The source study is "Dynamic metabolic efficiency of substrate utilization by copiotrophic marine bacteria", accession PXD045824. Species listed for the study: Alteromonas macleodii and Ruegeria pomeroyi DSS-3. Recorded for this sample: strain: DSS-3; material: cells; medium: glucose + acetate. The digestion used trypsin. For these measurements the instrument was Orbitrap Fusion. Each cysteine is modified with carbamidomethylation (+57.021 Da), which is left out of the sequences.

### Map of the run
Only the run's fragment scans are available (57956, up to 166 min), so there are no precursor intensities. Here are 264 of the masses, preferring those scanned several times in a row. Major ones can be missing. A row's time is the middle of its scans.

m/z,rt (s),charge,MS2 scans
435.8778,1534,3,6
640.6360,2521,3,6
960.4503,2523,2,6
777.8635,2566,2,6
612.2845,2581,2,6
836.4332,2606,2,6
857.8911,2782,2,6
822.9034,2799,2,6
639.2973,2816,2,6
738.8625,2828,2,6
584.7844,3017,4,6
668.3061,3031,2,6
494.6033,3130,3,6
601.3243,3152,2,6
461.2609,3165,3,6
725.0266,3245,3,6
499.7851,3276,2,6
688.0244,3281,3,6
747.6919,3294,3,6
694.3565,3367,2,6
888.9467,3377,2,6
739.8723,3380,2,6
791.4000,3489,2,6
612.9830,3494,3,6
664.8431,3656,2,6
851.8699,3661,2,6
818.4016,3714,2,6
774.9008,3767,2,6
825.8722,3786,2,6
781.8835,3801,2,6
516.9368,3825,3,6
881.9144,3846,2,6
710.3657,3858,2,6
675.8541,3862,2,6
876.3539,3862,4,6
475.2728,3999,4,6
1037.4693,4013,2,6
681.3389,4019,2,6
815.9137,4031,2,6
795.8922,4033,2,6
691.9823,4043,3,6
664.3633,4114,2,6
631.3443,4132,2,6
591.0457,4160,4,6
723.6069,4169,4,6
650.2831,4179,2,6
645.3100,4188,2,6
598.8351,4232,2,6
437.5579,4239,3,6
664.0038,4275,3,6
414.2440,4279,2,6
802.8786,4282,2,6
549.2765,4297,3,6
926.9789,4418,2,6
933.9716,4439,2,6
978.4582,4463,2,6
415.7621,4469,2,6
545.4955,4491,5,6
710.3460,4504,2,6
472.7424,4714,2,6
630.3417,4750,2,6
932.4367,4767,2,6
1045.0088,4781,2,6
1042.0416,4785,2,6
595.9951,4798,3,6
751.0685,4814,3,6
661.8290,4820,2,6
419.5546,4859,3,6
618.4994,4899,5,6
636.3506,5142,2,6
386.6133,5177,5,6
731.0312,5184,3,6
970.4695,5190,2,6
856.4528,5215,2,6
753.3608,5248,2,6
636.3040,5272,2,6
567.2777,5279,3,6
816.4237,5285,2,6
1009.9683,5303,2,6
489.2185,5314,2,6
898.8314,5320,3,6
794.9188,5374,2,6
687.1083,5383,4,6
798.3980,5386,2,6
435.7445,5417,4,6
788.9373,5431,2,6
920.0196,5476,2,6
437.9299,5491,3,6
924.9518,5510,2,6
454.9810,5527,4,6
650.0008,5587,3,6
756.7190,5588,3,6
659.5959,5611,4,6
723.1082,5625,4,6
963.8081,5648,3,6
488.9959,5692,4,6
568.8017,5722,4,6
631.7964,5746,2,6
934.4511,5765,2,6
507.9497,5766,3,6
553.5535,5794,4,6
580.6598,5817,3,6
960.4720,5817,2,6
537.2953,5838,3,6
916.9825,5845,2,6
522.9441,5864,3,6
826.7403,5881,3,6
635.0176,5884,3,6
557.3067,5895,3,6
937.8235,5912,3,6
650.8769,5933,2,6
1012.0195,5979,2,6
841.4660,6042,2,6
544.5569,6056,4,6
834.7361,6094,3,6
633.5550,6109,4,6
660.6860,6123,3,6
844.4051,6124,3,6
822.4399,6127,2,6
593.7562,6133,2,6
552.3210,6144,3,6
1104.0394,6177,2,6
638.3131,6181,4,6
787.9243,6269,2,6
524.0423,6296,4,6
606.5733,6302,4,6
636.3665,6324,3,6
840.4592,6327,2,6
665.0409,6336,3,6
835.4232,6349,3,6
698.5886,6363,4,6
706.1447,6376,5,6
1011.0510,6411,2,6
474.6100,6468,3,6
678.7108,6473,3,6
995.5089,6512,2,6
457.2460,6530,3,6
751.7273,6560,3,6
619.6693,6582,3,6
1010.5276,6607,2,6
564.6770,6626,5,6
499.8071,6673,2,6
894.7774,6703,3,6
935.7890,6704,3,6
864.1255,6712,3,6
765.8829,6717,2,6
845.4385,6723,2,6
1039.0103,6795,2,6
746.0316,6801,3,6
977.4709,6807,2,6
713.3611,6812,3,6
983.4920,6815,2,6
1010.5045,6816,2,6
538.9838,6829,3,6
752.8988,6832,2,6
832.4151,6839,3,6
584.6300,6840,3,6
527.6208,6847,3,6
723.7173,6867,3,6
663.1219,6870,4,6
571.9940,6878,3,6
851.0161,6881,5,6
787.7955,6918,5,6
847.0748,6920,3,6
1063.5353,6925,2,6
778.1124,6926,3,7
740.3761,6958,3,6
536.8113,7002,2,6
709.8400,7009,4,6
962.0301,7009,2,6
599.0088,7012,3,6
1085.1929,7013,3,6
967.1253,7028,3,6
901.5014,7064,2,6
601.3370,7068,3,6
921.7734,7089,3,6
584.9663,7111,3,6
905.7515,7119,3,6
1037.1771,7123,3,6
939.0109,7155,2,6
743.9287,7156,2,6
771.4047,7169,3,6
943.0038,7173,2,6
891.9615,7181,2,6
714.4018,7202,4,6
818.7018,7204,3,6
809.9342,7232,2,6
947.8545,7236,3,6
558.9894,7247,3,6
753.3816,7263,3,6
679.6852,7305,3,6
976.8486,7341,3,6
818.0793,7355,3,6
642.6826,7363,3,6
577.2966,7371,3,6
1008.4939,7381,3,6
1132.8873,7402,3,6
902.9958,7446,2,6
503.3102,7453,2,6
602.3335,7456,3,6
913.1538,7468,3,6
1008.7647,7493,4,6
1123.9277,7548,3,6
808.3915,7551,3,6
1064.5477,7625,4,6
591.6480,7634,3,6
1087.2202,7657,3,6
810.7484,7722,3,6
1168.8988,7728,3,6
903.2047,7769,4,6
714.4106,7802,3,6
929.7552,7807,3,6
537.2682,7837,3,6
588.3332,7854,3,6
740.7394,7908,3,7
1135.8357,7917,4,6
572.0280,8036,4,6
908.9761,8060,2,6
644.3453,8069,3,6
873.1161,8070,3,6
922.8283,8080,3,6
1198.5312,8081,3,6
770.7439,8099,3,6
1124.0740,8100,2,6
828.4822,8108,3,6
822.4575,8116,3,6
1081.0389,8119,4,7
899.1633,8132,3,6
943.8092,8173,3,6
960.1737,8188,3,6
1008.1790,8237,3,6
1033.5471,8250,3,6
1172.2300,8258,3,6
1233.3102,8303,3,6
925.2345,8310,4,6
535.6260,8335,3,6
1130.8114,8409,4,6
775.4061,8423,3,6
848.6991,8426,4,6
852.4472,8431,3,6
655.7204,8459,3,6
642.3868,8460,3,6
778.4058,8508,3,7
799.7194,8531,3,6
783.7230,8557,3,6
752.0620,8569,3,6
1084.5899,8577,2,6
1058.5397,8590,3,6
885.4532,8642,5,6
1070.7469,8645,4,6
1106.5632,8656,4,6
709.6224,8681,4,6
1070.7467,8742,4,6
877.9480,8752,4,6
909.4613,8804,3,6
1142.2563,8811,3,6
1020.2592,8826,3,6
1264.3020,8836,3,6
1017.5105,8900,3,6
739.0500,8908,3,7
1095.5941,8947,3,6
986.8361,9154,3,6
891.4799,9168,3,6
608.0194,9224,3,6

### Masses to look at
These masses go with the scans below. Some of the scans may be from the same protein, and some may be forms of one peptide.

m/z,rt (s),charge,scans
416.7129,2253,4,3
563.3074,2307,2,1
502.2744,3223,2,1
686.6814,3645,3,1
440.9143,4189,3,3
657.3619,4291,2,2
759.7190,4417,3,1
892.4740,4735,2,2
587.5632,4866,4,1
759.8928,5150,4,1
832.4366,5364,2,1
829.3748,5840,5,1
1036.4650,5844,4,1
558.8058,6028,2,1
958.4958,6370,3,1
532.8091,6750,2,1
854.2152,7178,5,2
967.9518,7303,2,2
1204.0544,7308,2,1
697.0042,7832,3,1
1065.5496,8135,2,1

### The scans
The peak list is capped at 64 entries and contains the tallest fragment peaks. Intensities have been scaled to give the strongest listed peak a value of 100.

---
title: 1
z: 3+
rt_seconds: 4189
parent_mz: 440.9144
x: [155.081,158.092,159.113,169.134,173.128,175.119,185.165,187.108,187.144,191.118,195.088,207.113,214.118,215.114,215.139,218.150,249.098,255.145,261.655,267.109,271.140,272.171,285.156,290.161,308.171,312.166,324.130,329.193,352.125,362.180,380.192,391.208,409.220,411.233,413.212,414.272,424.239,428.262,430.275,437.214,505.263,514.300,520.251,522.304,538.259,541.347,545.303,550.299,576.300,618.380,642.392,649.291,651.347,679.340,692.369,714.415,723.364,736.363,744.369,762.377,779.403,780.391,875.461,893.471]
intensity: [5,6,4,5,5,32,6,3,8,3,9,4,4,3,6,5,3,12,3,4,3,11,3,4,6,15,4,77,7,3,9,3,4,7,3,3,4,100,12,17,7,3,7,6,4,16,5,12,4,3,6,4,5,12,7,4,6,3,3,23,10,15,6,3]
Candidate: LEHGLETLVGPR [0.99]
Assigned peaks:
155.08 → int GP
158.09 → y1-NH3
175.12 → y1
195.09 → int HG
215.14 → a2
249.10 → int EH-H2O
255.15 → y2-NH3
267.11 → int EH
272.17 → y2
308.17 → int HGL
312.17 → y3-NH3
324.13 → int EHG
329.19 → y3
362.18 → b3-H2O
380.19 → b3
409.22 → a4
411.23 → y4-NH3
428.26 → y4
437.21 → b4
522.30 → a5
541.35 → y5
550.30 → b5
642.39 → y6
651.35 → a6
679.34 → b6
762.38 → b7-H2O
780.39 → b7
875.46 → b8-H2O
893.47 → b8
Probable co-eluting peptide: VSFDVGVR (2+, m/z 439.74): b2 187.11, y4 430.28, y5 545.30, y6 692.37, y7 779.40

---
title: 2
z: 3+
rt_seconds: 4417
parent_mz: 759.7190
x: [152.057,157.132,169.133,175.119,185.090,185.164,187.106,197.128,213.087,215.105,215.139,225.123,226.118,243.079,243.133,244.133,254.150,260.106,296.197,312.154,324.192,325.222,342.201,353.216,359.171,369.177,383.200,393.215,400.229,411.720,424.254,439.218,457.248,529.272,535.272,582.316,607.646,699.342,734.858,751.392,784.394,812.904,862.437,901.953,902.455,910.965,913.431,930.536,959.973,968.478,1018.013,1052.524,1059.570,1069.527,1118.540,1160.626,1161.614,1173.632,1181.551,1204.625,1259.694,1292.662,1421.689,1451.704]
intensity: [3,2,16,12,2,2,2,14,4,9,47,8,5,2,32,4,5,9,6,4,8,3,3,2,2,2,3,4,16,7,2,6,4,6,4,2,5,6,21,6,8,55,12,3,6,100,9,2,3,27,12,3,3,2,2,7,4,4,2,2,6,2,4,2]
Candidate: ELVDPVGVAAQERPGTEEPQR [0.99]
Assigned peaks:
169.13 → int PV-CO
175.12 → y1
185.09 → int DP-CO
187.11 → int VD-CO
197.13 → int PV
213.09 → int DP
215.11 → int VD
215.14 → a2
225.12 → b2-H2O
226.12 → int PQ
243.13 → b2
254.15 → int PVG
312.15 → int VDP
324.19 → b3-H2O
342.20 → b3
353.22 → int PVGV
369.18 → int DPVG
383.20 → y3-NH3
400.23 → y3
424.25 → int PVGVA
439.22 → b4-H2O
529.27 → y4
535.27 → y9^2
699.34 → y12^2
734.86 → y13^2
751.39 → b15-NH3^2
784.39 → y14^2
812.90 → y15^2
862.44 → y16^2
901.95 → y17-H2O^2
902.46 → y17-NH3^2
910.97 → y17^2
913.43 → y8
959.97 → y18-NH3^2
968.48 → y18^2
1018.01 → y19^2
1069.53 → y9
1181.55 → y10-NH3

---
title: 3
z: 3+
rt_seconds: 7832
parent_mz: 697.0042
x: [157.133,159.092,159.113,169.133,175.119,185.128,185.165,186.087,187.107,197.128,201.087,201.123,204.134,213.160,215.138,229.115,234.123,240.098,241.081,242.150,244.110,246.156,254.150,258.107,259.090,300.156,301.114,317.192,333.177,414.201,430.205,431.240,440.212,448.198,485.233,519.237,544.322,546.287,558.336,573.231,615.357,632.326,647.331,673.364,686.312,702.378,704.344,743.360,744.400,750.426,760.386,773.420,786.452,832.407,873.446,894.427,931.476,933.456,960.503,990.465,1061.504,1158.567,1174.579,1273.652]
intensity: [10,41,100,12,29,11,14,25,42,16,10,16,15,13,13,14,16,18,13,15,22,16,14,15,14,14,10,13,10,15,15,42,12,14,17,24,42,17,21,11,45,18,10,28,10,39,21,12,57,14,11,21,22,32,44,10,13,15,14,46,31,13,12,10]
Candidate: SVWGLMEQGDLEEALNAAR [0.99]
Assigned peaks:
159.09 → immonium W
159.11 → a2
175.12 → y1
187.11 → b2
246.16 → y2
301.11 → int QGD
317.19 → y3
414.20 → int QGDL
430.21 → b4
431.24 → y4
544.32 → y5
615.36 → y6
744.40 → y7
873.45 → y8
1158.57 → y11
Probable co-eluting peptide: ANADLIGTIQESLQIADEGK (3+, m/z 696.02): b2 186.09, y2 204.13, y3 333.18, b5 485.23, y5 519.24, y6 632.33, y7 760.39, y9 960.50

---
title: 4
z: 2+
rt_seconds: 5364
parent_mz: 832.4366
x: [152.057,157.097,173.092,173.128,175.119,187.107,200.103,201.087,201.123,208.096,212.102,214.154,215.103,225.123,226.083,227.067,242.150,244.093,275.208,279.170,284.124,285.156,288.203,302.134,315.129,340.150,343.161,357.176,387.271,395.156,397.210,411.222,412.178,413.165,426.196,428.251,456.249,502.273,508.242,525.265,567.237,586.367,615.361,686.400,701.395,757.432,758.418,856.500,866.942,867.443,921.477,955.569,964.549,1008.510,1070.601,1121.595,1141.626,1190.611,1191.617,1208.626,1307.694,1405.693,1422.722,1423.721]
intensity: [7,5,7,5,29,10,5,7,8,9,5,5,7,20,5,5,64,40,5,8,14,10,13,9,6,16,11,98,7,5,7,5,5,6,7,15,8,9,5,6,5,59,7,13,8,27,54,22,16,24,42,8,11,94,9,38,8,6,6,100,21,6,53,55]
Candidate: LQDVSLSYGDAQVLR [0.99]
Assigned peaks:
173.13 → int SL-CO
175.12 → y1
187.11 → int VS
200.10 → int AQ
201.12 → int SL
214.15 → a2
215.10 → int DV
225.12 → b2-NH3
242.15 → b2
244.09 → int QD
284.12 → int DVS-H2O
288.20 → y2
302.13 → int DVS
315.13 → int DAQ
340.15 → b3-NH3
343.16 → int QDV
357.18 → b3
387.27 → y3
428.25 → a4
456.25 → b4
525.27 → b5-H2O
586.37 → y5
701.40 → y6
758.42 → y7
921.48 → y8
1008.51 → y9
1121.60 → y10
1190.61 → y11-H2O
1191.62 → y11-H2O+i
1208.63 → y11
1307.69 → y12
1405.69 → y13-NH3
1422.72 → y13
1423.72 → y13+i

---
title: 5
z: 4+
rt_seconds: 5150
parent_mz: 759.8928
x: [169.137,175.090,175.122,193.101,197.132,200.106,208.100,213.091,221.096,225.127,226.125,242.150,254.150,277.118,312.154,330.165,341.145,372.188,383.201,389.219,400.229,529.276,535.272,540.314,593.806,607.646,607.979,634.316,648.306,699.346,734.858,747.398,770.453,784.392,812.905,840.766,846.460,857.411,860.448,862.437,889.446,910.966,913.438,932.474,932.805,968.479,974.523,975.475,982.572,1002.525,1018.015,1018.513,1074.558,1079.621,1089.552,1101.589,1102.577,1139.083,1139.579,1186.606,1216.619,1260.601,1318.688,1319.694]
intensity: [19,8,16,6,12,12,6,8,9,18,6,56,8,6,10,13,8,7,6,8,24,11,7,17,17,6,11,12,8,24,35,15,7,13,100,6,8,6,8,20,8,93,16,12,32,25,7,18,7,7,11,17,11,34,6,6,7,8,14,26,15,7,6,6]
Relative to scan 2, this peptide measures about 759.41 Da heavier. The peaks in common include that scan's y12^2, y13^2, y14^2, y15^2, y16^2, y17^2, y18^2 and y19^2. Moved by the same mass: scan 2's b2 to 1002.53 (b9 here), b3 to 1101.59 (b10 here).
Candidate: LQFEGGKELVDPVGVAAQERPGTEEPQR [0.99]
Assigned peaks:
175.12 → y1
225.13 → b2-NH3
242.15 → b2
254.15 → int PVG
277.12 → int FE
312.15 → int VDP
372.19 → b3-NH3
383.20 → y3-NH3
389.22 → b3
400.23 → y3
529.28 → y4
535.27 → y9^2
607.65 → y17^3
607.98 → y17^3+i
699.35 → y12^2
734.86 → y13^2
784.39 → y14^2
812.91 → y15^2
862.44 → y16^2
889.45 → b8
910.97 → y17^2
913.44 → y8
932.47 → y26^3
932.81 → y26^3+i
968.48 → y18^2
974.52 → a9
1002.53 → b9
1018.02 → y19^2
1018.51 → y19^2+i
1074.56 → y20^2
1101.59 → b10
1102.58 → b21-NH3^2
1139.08 → y21^2
1139.58 → y21^2+i
1216.62 → b11

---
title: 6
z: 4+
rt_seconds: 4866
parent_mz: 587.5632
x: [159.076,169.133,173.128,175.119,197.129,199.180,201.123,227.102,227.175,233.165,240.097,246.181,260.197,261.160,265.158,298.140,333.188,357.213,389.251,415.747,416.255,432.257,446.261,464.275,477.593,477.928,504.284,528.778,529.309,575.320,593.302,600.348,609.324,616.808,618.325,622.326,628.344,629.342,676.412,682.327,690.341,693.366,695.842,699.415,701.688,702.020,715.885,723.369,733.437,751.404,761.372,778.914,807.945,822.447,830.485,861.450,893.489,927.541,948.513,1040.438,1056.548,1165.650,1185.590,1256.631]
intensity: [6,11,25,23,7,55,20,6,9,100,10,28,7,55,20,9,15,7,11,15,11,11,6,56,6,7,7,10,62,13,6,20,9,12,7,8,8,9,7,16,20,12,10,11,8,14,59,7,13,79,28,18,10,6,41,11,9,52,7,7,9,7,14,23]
Candidate: LIQQDTAFHQTHPPGFLIQR [0.99]
Assigned peaks:
175.12 → y1
199.18 → a2
227.18 → b2
415.75 → y7^2
464.28 → y8^2
477.59 → y12^3
477.93 → y12^3+i
676.41 → y5
715.89 → y12^2
733.44 → y6
830.49 → y7
927.54 → y8
1165.65 → y10
Probable co-eluting peptide: GTPLLCHKDAPEAMMVAPVTGR (4+, m/z 588.55): b2 159.08, y3 333.19, y4 432.26, y5 529.31, y6 600.35, y7 699.42

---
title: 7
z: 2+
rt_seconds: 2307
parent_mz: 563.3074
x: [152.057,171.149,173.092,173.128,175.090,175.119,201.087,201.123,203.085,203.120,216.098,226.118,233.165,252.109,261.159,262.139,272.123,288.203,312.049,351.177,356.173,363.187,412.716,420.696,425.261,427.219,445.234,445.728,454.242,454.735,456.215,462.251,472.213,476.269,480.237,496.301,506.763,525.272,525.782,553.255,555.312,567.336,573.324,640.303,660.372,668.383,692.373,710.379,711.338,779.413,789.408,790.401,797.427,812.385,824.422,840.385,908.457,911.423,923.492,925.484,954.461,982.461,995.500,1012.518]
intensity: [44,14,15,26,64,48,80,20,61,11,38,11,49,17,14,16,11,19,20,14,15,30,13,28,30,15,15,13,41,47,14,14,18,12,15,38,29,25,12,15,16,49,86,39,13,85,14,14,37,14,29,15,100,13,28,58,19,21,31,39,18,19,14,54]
Candidate: ISQETAAHLR [0.90]
Assigned peaks:
173.13 → a2
175.12 → y1
201.12 → b2
288.20 → y2
425.26 → y3
454.24 → y8-H2O^2
454.74 → y8-NH3^2
496.30 → y4
506.76 → y9^2
567.34 → y5
668.38 → y6
779.41 → y7-H2O
797.43 → y7
908.46 → y8-NH3
925.48 → y8
1012.52 → y9
Probable co-eluting peptide: AMVNHPLTDK (2+, m/z 563.29): b2 203.09, y2 262.14, y3 363.19, y4 476.27, b5 553.26, y5 573.32, y6 710.38, y7 824.42, y8 923.49

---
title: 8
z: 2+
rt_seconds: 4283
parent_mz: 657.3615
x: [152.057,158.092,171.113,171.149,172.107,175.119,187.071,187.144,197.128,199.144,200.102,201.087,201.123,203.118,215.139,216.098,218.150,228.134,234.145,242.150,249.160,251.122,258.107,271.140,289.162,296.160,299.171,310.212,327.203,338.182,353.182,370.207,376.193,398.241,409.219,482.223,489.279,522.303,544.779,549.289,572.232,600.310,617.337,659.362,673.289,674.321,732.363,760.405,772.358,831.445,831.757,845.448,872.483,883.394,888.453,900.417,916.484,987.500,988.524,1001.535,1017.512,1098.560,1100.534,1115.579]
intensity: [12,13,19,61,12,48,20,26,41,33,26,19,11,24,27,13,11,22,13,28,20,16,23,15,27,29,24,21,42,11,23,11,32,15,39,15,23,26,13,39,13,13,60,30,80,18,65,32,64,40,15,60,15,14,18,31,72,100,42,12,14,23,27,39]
Candidate: VVQAALDQLSGGR [0.99]
Assigned peaks:
158.09 → y1-NH3
171.15 → a2
175.12 → y1
199.14 → b2
271.14 → int QAA
289.16 → y3
299.17 → int VQA
327.20 → b3
370.21 → int VQAA
376.19 → y4
398.24 → b4
489.28 → y5
549.29 → y11-H2O^2
600.31 → y6-NH3
617.34 → y6
732.36 → y7
845.45 → y8
916.48 → y9
1098.56 → y11-NH3
1115.58 → y11

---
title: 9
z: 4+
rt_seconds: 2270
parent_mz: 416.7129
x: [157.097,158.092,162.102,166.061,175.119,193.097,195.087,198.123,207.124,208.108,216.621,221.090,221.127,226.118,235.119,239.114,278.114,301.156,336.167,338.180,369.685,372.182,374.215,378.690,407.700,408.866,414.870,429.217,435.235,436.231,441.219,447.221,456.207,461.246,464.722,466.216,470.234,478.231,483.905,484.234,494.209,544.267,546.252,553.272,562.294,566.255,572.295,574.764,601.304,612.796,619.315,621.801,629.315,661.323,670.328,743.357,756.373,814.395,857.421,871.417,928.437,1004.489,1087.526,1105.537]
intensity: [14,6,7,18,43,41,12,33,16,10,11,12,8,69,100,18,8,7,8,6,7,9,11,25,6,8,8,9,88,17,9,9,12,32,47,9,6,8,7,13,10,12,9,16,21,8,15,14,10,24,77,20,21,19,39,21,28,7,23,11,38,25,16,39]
Candidate: VPQPHTFTHGTSAQR [0.99]
Assigned peaks:
158.09 → y1-NH3
175.12 → y1
195.09 → int HG
198.12 → int PQ-CO
207.12 → int PH-CO
226.12 → int PQ
235.12 → int PH
239.11 → int HT
301.16 → y6-H2O^2
336.17 → int PHT
369.69 → y7-H2O^2
374.22 → y3
378.69 → y7^2
414.87 → y11^3
429.22 → y8^2
447.22 → y12^3
461.25 → y4
544.27 → y10-H2O^2
553.27 → y10^2
562.29 → y5
601.30 → y6-H2O
612.80 → y11-H2O^2
619.32 → y6
621.80 → y11^2
661.32 → y12-H2O^2
670.33 → y12^2
756.37 → y7
857.42 → y8
1004.49 → y9
1087.53 → y10-H2O
1105.54 → y10

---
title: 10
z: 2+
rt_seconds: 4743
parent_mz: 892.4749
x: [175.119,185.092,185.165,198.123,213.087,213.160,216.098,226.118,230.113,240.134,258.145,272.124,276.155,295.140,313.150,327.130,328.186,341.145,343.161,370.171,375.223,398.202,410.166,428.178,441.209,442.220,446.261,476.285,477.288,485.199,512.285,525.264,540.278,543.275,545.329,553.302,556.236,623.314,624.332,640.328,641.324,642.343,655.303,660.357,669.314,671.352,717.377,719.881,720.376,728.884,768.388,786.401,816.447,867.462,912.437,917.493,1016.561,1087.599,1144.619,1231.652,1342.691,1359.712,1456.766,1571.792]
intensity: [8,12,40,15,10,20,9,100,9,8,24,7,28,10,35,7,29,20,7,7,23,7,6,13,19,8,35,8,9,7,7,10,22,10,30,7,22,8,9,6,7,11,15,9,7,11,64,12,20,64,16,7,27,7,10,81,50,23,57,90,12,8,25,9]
Candidate: LVDPQSGAVTVGDVAVEK [0.99]
Assigned peaks:
185.09 → int DP-CO
185.17 → a2
198.12 → int PQ-CO
213.09 → int DP
213.16 → b2
216.10 → int QS
226.12 → int PQ
258.15 → y2-H2O
272.12 → int VGD
276.16 → y2
295.14 → int PQS-H2O
313.15 → int PQS
328.19 → b3
341.15 → int DPQ
343.16 → int GDVA
370.17 → int PQSG
375.22 → y3
428.18 → int DPQS
441.21 → int PQSGA
446.26 → y4
540.28 → int PQSGAV
545.33 → y5
553.30 → b5
640.33 → b6
642.34 → y6-H2O
660.36 → y6
671.35 → y14-H2O^2
717.38 → y7
719.88 → y15-H2O^2
720.38 → y15-NH3^2
728.88 → y15^2
768.39 → b8
786.40 → y16^2
816.45 → y8
867.46 → b9
917.49 → y9
1016.56 → y10
1087.60 → y11
1144.62 → y12
1231.65 → y13
1342.69 → y14-NH3
1359.71 → y14
1456.77 → y15
1571.79 → y16

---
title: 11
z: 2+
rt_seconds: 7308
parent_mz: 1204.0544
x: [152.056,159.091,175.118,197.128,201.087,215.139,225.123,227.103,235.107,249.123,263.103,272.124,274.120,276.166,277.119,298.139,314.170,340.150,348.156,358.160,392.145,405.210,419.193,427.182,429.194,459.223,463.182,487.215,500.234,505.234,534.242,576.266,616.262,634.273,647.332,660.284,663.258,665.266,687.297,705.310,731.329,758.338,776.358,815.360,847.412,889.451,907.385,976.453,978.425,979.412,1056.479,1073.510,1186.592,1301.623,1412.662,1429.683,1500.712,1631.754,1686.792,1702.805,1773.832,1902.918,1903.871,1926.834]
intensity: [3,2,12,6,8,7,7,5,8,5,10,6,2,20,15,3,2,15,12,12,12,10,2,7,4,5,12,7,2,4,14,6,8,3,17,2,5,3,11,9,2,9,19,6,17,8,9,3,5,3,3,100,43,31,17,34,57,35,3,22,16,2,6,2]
Candidate: ELDFEAAMAQDLPEAEIEETR [0.99]
Assigned peaks:
175.12 → y1
201.09 → int EA
215.14 → a2
225.12 → b2-H2O
227.10 → int PE
235.11 → int DF-CO
249.12 → int FE-CO
263.10 → int DF
272.12 → int EAA
274.12 → int AAM
276.17 → y2
277.12 → int FE
298.14 → int PEA
314.17 → int AEI
340.15 → b3-H2O
348.16 → int FEA
358.16 → b3
392.15 → int DFE
405.21 → y3
419.19 → int FEAA
427.18 → int PEAE
463.18 → int DFEA
487.22 → b4-H2O
505.23 → b4
534.24 → y4
616.26 → b5-H2O
634.27 → b5
647.33 → y5
687.30 → b6-H2O
705.31 → b6
758.34 → b7-H2O
776.36 → b7
847.41 → y7
907.39 → b8
976.45 → y8
978.43 → b9
1056.48 → y9-NH3
1073.51 → y9
1186.59 → y10
1301.62 → y11
1412.66 → y12-NH3
1429.68 → y12
1500.71 → y13
1631.75 → b15
1702.81 → y15
1773.83 → y16

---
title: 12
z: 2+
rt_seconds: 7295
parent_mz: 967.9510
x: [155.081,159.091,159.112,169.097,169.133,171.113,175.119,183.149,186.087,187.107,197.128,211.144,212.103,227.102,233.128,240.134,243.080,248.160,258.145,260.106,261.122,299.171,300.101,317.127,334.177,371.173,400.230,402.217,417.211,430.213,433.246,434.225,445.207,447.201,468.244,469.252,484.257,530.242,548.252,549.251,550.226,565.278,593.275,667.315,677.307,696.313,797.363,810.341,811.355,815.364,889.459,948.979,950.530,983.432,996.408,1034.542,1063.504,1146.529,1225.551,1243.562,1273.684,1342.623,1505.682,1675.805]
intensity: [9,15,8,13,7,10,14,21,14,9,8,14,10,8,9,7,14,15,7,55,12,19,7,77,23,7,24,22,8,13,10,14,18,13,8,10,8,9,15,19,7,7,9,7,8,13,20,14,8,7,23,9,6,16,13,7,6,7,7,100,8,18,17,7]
Candidate: MQGIYVPYWTFDADTK [0.99]
Assigned peaks:
159.09 → immonium W
169.13 → int VP-CO
171.11 → int GI
186.09 → int QG
197.13 → int VP
233.13 → int PY-CO
243.08 → b2-NH3
248.16 → y2
260.11 → b2
261.12 → int PY
299.17 → int QGI
300.10 → b3-NH3
317.13 → b3
334.18 → int GIY
402.22 → a4
430.21 → b4
433.25 → int GIYV
434.23 → y4
447.20 → int PYW
548.25 → int PYWT
549.25 → y5
550.23 → int WTFD
565.28 → a5
593.28 → b5
696.31 → y6
797.36 → y7
810.34 → int PYWTFD
983.43 → y8
1146.53 → y9
1225.55 → y10-H2O
1243.56 → y10
1342.62 → y11
1505.68 → y12
1675.81 → y14

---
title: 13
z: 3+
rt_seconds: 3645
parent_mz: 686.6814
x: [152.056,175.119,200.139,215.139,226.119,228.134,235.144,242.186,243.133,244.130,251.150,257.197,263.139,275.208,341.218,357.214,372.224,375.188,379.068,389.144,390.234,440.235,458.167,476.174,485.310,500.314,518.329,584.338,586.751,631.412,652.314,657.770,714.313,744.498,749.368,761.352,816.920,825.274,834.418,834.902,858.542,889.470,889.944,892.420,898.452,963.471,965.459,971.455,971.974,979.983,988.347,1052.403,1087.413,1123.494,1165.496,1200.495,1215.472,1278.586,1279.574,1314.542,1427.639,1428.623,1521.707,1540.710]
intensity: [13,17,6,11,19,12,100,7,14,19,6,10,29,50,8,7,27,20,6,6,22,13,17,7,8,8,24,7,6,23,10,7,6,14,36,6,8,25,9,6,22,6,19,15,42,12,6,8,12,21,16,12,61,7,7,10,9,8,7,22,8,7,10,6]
Candidate: VYGYLRASTEEQDATRAK [0.50]
Assigned peaks:
200.14 → y2-H2O
235.14 → a2
263.14 → b2
889.94 → y16-NH3^2
898.45 → y16^2
971.46 → y17-NH3^2
979.98 → y17^2

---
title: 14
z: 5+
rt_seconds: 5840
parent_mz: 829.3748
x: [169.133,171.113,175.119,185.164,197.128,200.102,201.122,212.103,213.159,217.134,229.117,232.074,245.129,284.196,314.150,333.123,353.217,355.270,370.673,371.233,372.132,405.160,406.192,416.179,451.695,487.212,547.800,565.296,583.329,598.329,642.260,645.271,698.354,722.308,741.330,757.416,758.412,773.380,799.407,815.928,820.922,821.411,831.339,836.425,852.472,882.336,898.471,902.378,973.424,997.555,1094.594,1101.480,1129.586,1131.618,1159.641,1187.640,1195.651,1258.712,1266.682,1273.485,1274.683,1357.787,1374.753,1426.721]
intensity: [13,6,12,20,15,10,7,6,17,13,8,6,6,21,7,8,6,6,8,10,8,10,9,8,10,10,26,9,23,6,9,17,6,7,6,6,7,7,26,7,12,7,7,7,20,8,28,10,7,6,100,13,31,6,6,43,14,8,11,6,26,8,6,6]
Candidate: VLSCPNCAAQVEFDPDTHAAECPFCATPVVTDTGIHR [0.90]
Assigned peaks:
169.13 → int PV-CO
171.11 → int GI
175.12 → y1
185.16 → a2
197.13 → int PV
200.10 → int AQ
201.12 → int LS
212.10 → int PN
213.16 → b2
217.13 → int PF-CO
229.12 → int VE
232.07 → int CA
245.13 → int PF
333.12 → int CAT
372.13 → int CPN
405.16 → int CPF
547.80 → y10^2
583.33 → y5
598.33 → y11^2
698.35 → y6
799.41 → y7
831.34 → b7
898.47 → y8
902.38 → b8
973.42 → b9
997.56 → y9
1094.59 → y10
1101.48 → b10
1195.65 → y11
1266.68 → y12
1426.72 → y13

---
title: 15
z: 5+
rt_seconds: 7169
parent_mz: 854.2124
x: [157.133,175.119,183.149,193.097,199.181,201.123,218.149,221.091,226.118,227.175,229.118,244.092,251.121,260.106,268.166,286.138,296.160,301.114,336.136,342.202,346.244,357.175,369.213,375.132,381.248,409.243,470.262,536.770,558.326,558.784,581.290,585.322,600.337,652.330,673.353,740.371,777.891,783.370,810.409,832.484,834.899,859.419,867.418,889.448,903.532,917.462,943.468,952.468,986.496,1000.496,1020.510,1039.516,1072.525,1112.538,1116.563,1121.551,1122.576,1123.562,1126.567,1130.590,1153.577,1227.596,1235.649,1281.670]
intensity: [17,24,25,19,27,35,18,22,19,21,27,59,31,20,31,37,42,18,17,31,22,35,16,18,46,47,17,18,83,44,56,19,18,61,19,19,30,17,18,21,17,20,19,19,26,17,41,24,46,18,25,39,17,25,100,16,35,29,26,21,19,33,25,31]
Candidate: unassigned

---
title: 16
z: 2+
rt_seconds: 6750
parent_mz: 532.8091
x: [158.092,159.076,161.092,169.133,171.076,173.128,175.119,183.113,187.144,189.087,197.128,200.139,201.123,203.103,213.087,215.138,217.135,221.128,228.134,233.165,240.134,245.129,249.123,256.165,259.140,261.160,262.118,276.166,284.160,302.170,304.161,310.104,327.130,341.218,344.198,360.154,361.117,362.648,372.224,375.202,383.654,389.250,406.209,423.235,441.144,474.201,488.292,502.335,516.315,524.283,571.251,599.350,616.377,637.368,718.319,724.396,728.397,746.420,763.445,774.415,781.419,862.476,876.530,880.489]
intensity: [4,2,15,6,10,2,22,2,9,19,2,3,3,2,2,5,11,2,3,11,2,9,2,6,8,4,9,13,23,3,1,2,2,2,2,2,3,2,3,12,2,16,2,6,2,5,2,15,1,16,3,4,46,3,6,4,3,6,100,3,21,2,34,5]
Candidate: STIFNLLTR [0.99]
Assigned peaks:
158.09 → y1-NH3
161.09 → a2
171.08 → b2-H2O
175.12 → y1
187.14 → int TI-CO
189.09 → b2
197.13 → int TI-H2O
200.14 → int NL-CO
215.14 → int TI
228.13 → int NL
233.17 → int IF-CO
259.14 → y2-NH3
261.16 → int IF
262.12 → int FN
276.17 → y2
284.16 → b3-H2O
302.17 → b3
341.22 → int NLL
372.22 → y3-NH3
375.20 → int IFN
389.25 → y3
502.34 → y4
599.35 → y5-NH3
616.38 → y5
746.42 → y6-NH3
763.45 → y6
876.53 → y7
Probable co-eluting peptide: IMNDPFVGSLTFTR (3+, m/z 533.27): b2 245.13, y3 423.24, b4 474.20, y4 524.28, b5 571.25, y5 637.37, b6 718.32, y6 724.40, y7 781.42, y8 880.49

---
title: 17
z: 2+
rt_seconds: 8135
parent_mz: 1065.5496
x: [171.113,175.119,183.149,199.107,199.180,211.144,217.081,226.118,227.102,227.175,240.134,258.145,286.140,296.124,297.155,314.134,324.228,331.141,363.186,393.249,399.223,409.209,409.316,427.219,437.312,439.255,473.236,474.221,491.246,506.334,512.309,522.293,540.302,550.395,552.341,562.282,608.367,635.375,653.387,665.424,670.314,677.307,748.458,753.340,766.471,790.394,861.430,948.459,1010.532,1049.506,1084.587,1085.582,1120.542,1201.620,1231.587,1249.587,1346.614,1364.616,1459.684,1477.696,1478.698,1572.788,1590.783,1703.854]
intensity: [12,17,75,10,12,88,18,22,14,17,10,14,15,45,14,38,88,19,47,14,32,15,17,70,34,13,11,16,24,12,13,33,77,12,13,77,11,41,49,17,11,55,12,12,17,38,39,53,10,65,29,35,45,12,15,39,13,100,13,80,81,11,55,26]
Candidate: DTPILLLDEATSALDAQSEK [0.90]
Assigned peaks:
171.11 → int TP-CO
183.15 → int PI-CO
199.11 → int TP
199.18 → int IL-CO
211.14 → int PI
217.08 → b2
227.18 → int IL
258.15 → y2-H2O
286.14 → a3
296.12 → b3-H2O
314.13 → b3
324.23 → int PIL
363.19 → y3
399.22 → a4
409.21 → b4-H2O
427.22 → b4
437.31 → int PILL
473.24 → y4-H2O
474.22 → y4-NH3
491.25 → y4
512.31 → a5
522.29 → b5-H2O
540.30 → b5
550.40 → int PILLL
562.28 → y5
635.38 → b6-H2O
653.39 → b6
665.42 → int PILLLD
677.31 → y6
748.46 → b7-H2O
766.47 → b7
790.39 → y7
861.43 → y8
948.46 → y9
1010.53 → b9
1049.51 → y10
1120.54 → y11
1231.59 → y12-H2O
1249.59 → y12
1346.61 → y13-H2O
1364.62 → y13
1459.68 → y14-H2O
1477.70 → y14
1478.70 → y14+i
1572.79 → y15-H2O
1590.78 → y15
1703.85 → y16

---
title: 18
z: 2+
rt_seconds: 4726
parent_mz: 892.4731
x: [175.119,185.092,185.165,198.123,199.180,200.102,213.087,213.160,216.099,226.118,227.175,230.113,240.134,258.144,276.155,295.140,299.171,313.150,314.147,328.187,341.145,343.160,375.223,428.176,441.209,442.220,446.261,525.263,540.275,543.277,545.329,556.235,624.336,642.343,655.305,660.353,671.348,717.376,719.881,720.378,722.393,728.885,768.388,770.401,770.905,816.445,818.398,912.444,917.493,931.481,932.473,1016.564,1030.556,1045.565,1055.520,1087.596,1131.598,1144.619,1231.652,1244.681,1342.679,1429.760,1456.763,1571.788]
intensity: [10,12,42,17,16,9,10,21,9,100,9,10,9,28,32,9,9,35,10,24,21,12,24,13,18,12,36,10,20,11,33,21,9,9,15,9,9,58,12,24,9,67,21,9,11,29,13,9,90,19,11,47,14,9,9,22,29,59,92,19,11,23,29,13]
Same precursor as scan 10 and at about the same time. The peaks in common include scan 10's y9, y10, y11, y12, y13, y15, y15^2 and y16.
Candidate: LVDPQSGAVTVGDVAVEK [0.99]
Assigned peaks:
185.09 → int DP-CO
185.17 → a2
198.12 → int PQ-CO
213.09 → int DP
213.16 → b2
216.10 → int QS
226.12 → int PQ
258.14 → y2-H2O
276.16 → y2
295.14 → int PQS-H2O
313.15 → int PQS
328.19 → b3
341.15 → int DPQ
343.16 → int GDVA
375.22 → y3
428.18 → int DPQS
441.21 → int PQSGA
446.26 → y4
540.28 → int PQSGAV
545.33 → y5
642.34 → y6-H2O
660.35 → y6
671.35 → y14-H2O^2
717.38 → y7
719.88 → y15-H2O^2
720.38 → y15-NH3^2
728.89 → y15^2
768.39 → b8
816.45 → y8
917.49 → y9
1016.56 → y10
1087.60 → y11
1144.62 → y12
1231.65 → y13
1342.68 → y14-NH3
1456.76 → y15
1571.79 → y16

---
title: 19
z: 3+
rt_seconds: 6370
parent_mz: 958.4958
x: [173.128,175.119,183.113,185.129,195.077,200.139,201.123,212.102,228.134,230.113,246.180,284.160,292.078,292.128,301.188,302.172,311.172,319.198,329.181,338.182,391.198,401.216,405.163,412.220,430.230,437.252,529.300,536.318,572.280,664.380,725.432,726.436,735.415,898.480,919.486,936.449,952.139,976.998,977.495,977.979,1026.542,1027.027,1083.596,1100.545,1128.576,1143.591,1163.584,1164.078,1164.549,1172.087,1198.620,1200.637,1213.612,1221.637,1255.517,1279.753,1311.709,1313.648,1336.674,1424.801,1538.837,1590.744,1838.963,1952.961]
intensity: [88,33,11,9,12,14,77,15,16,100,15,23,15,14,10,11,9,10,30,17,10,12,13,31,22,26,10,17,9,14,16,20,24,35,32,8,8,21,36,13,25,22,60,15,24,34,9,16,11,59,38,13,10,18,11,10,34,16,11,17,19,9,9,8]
Candidate: no reliable match
Some peaks fit a peptide that may have been co-isolated: TVTQVSGFVDGNQNLLDGKYAQVVYR (3+, m/z 957.83): y1 175.12, b2 201.12, b3 302.17, y2 338.18, b4 430.23, y3 437.25, b5 529.30, y4 536.32, y5 664.38, y6 735.42, y7 898.48, b9 919.49, y9 1083.60, y10 1198.62, y11 1311.71, y13 1538.84

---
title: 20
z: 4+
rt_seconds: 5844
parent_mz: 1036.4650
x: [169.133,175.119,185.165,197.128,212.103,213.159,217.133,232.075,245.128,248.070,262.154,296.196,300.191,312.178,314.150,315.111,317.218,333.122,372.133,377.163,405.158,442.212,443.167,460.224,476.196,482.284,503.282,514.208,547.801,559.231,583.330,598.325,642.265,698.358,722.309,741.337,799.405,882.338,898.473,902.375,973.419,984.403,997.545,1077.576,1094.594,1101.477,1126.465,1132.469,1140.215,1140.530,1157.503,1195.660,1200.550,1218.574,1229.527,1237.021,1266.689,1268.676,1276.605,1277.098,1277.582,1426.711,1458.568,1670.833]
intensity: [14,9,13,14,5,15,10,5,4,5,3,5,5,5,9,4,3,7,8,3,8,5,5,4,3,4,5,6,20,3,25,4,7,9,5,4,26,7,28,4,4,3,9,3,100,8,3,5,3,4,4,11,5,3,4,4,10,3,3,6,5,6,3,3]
Same neutral mass as scan 14, at another charge and at about the same time. The peaks in common include that scan's y7, y8, y9, y10, y10^2, y11^2, y12 and y13.
Candidate: VLSCPNCAAQVEFDPDTHAAECPFCATPVVTDTGIHR [0.99]
Assigned peaks:
169.13 → int PV-CO
175.12 → y1
185.17 → a2
197.13 → int PV
212.10 → int PN
213.16 → b2
217.13 → int PF-CO
232.08 → int CA
245.13 → int PF
248.07 → int SC
296.20 → int PVV
300.19 → b3
312.18 → y2
315.11 → int CAT-H2O
333.12 → int CAT
372.13 → int CPN
405.16 → int CPF
442.21 → b4-H2O
443.17 → int PNCA
460.22 → b4
476.20 → int PFCA
482.28 → y4
514.21 → int PNCAA
547.80 → y10^2
583.33 → y5
598.33 → y11^2
642.27 → int PNCAAQ
698.36 → y6
799.41 → y7
898.47 → y8
973.42 → b9
997.55 → y9
1077.58 → y10-NH3
1094.59 → y10
1101.48 → b10
1200.55 → b11
1237.02 → b22^2
1266.69 → y12
1426.71 → y13
1670.83 → y15

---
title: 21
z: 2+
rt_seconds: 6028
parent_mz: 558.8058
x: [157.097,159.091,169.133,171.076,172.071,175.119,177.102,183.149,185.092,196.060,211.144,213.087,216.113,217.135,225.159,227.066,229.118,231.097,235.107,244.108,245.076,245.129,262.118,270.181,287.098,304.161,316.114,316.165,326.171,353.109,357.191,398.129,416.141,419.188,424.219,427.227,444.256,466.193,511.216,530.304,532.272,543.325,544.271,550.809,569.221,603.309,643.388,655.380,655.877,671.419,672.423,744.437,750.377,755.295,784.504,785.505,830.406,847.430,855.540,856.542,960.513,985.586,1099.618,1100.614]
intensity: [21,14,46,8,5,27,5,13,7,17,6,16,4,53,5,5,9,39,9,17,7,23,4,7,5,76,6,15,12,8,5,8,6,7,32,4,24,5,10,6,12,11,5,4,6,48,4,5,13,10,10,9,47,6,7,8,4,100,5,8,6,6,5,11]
Candidate: GVLPFALDER [0.99]
Assigned peaks:
157.10 → b2
175.12 → y1
183.15 → int LP-CO
211.14 → int LP
217.14 → int PF-CO
227.07 → int DE-H2O
229.12 → int LD
245.08 → int DE
245.13 → int PF
270.18 → b3
304.16 → y2
316.17 → int PFA
419.19 → y3
424.22 → y7^2
532.27 → y4
603.31 → y5
750.38 → y6
830.41 → y7-NH3
847.43 → y7
960.51 → y8

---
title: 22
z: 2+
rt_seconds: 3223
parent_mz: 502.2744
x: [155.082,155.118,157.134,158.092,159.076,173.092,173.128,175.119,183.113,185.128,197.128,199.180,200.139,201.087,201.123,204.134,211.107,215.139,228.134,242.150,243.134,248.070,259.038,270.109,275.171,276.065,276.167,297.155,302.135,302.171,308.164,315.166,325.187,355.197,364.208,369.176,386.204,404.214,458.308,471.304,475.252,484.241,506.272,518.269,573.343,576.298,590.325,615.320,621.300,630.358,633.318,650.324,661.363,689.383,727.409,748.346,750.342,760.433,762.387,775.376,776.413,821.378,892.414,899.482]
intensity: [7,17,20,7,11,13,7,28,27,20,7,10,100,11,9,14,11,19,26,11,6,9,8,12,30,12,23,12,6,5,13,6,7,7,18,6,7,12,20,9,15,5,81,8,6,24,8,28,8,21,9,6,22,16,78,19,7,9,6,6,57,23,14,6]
Candidate: NLSLTAEAGK [0.99]
Assigned peaks:
200.14 → a2
204.13 → y2
211.11 → b2-NH3
228.13 → b2
275.17 → y3
297.16 → b3-H2O
302.14 → int TAE
302.17 → int SLT
315.17 → b3
386.20 → y4-H2O
404.21 → y4
475.25 → y5
576.30 → y6
689.38 → y7
776.41 → y8
Probable co-eluting peptide: LAAEDPSFR (2+, m/z 503.25): y1 175.12, b2 185.13, y4 506.27, y5 621.30, y6 750.34, y7 821.38, y8 892.41

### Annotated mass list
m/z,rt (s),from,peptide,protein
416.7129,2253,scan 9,VPQPHTFTHGTSAQR,"Zinc metallopeptidase, putative (Q5LML7)"
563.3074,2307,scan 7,ISQETAAHLR,"Efflux ABC transporter, transmembrane ATP-binding protein (Q5LP22)"
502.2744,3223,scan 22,NLSLTAEAGK,"Efflux ABC transporter, transmembrane ATP-binding protein (Q5LP22)"
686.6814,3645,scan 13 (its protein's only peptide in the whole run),VYGYLRASTEEQDATRAK (uncertain),"Resolvase (A0A126Q223), if the peptide is right (rests on one peptide)"
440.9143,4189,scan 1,LEHGLETLVGPR,"Efflux ABC transporter, transmembrane ATP-binding protein (Q5LP22)"
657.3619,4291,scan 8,VVQAALDQLSGGR,"Efflux ABC transporter, transmembrane ATP-binding protein (Q5LP22)"
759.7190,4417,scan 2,ELVDPVGVAAQERPGTEEPQR,"Efflux ABC transporter, transmembrane ATP-binding protein (Q5LP22)"
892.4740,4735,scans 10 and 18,LVDPQSGAVTVGDVAVEK,"Efflux ABC transporter, transmembrane ATP-binding protein (Q5LP22)"
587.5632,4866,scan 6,LIQQDTAFHQTHPPGFLIQR,"Efflux ABC transporter, transmembrane ATP-binding protein (Q5LP22)"
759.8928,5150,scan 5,LQFEGGKELVDPVGVAAQERPGTEEPQR,"Efflux ABC transporter, transmembrane ATP-binding protein (Q5LP22)"
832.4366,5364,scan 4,LQDVSLSYGDAQVLR,"Efflux ABC transporter, transmembrane ATP-binding protein (Q5LP22)"
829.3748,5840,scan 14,VLSCPNCAAQVEFDPDTHAAECPFCATPVVTDTGIHR,RRN7-type domain-containing protein (Q5LP60)
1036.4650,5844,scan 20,VLSCPNCAAQVEFDPDTHAAECPFCATPVVTDTGIHR,RRN7-type domain-containing protein (Q5LP60)
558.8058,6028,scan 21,GVLPFALDER,RRN7-type domain-containing protein (Q5LP60)
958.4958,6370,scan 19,unassigned,-
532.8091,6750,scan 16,STIFNLLTR,"Efflux ABC transporter, transmembrane ATP-binding protein (Q5LP22)"
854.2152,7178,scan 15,unassigned,-
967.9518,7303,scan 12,MQGIYVPYWTFDADTK,RRN7-type domain-containing protein (Q5LP60)
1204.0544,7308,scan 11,ELDFEAAMAQDLPEAEIEETR,RRN7-type domain-containing protein (Q5LP60)
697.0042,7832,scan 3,SVWGLMEQGDLEEALNAAR,"Zinc metallopeptidase, putative (Q5LML7)"
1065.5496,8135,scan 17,DTPILLLDEATSALDAQSEK,"Efflux ABC transporter, transmembrane ATP-binding protein (Q5LP22)"

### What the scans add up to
- Scans 1, 2, 4, 5, 6, 7, 8, 10, 16, 17, 18 and 22: 11 peptides of Efflux ABC transporter, transmembrane ATP-binding protein (SPO3030, Q5LP22). These scans cover residues 130-139, 146-165, 384-408, 421-447, 503-514, 535-567 and 615-642 of its 656 residues.
- Scans 3 and 9: 2 peptides of Zinc metallopeptidase, putative (SPO3546, Q5LML7). These scans cover residues 213-231 and 245-259 of its 283 residues.
- Scans 11, 12, 14, 20 and 21: 4 peptides of RRN7-type domain-containing protein (SPO2990, Q5LP60). These scans cover residues 62-119, 125-134 and 164-179 of its 375 residues.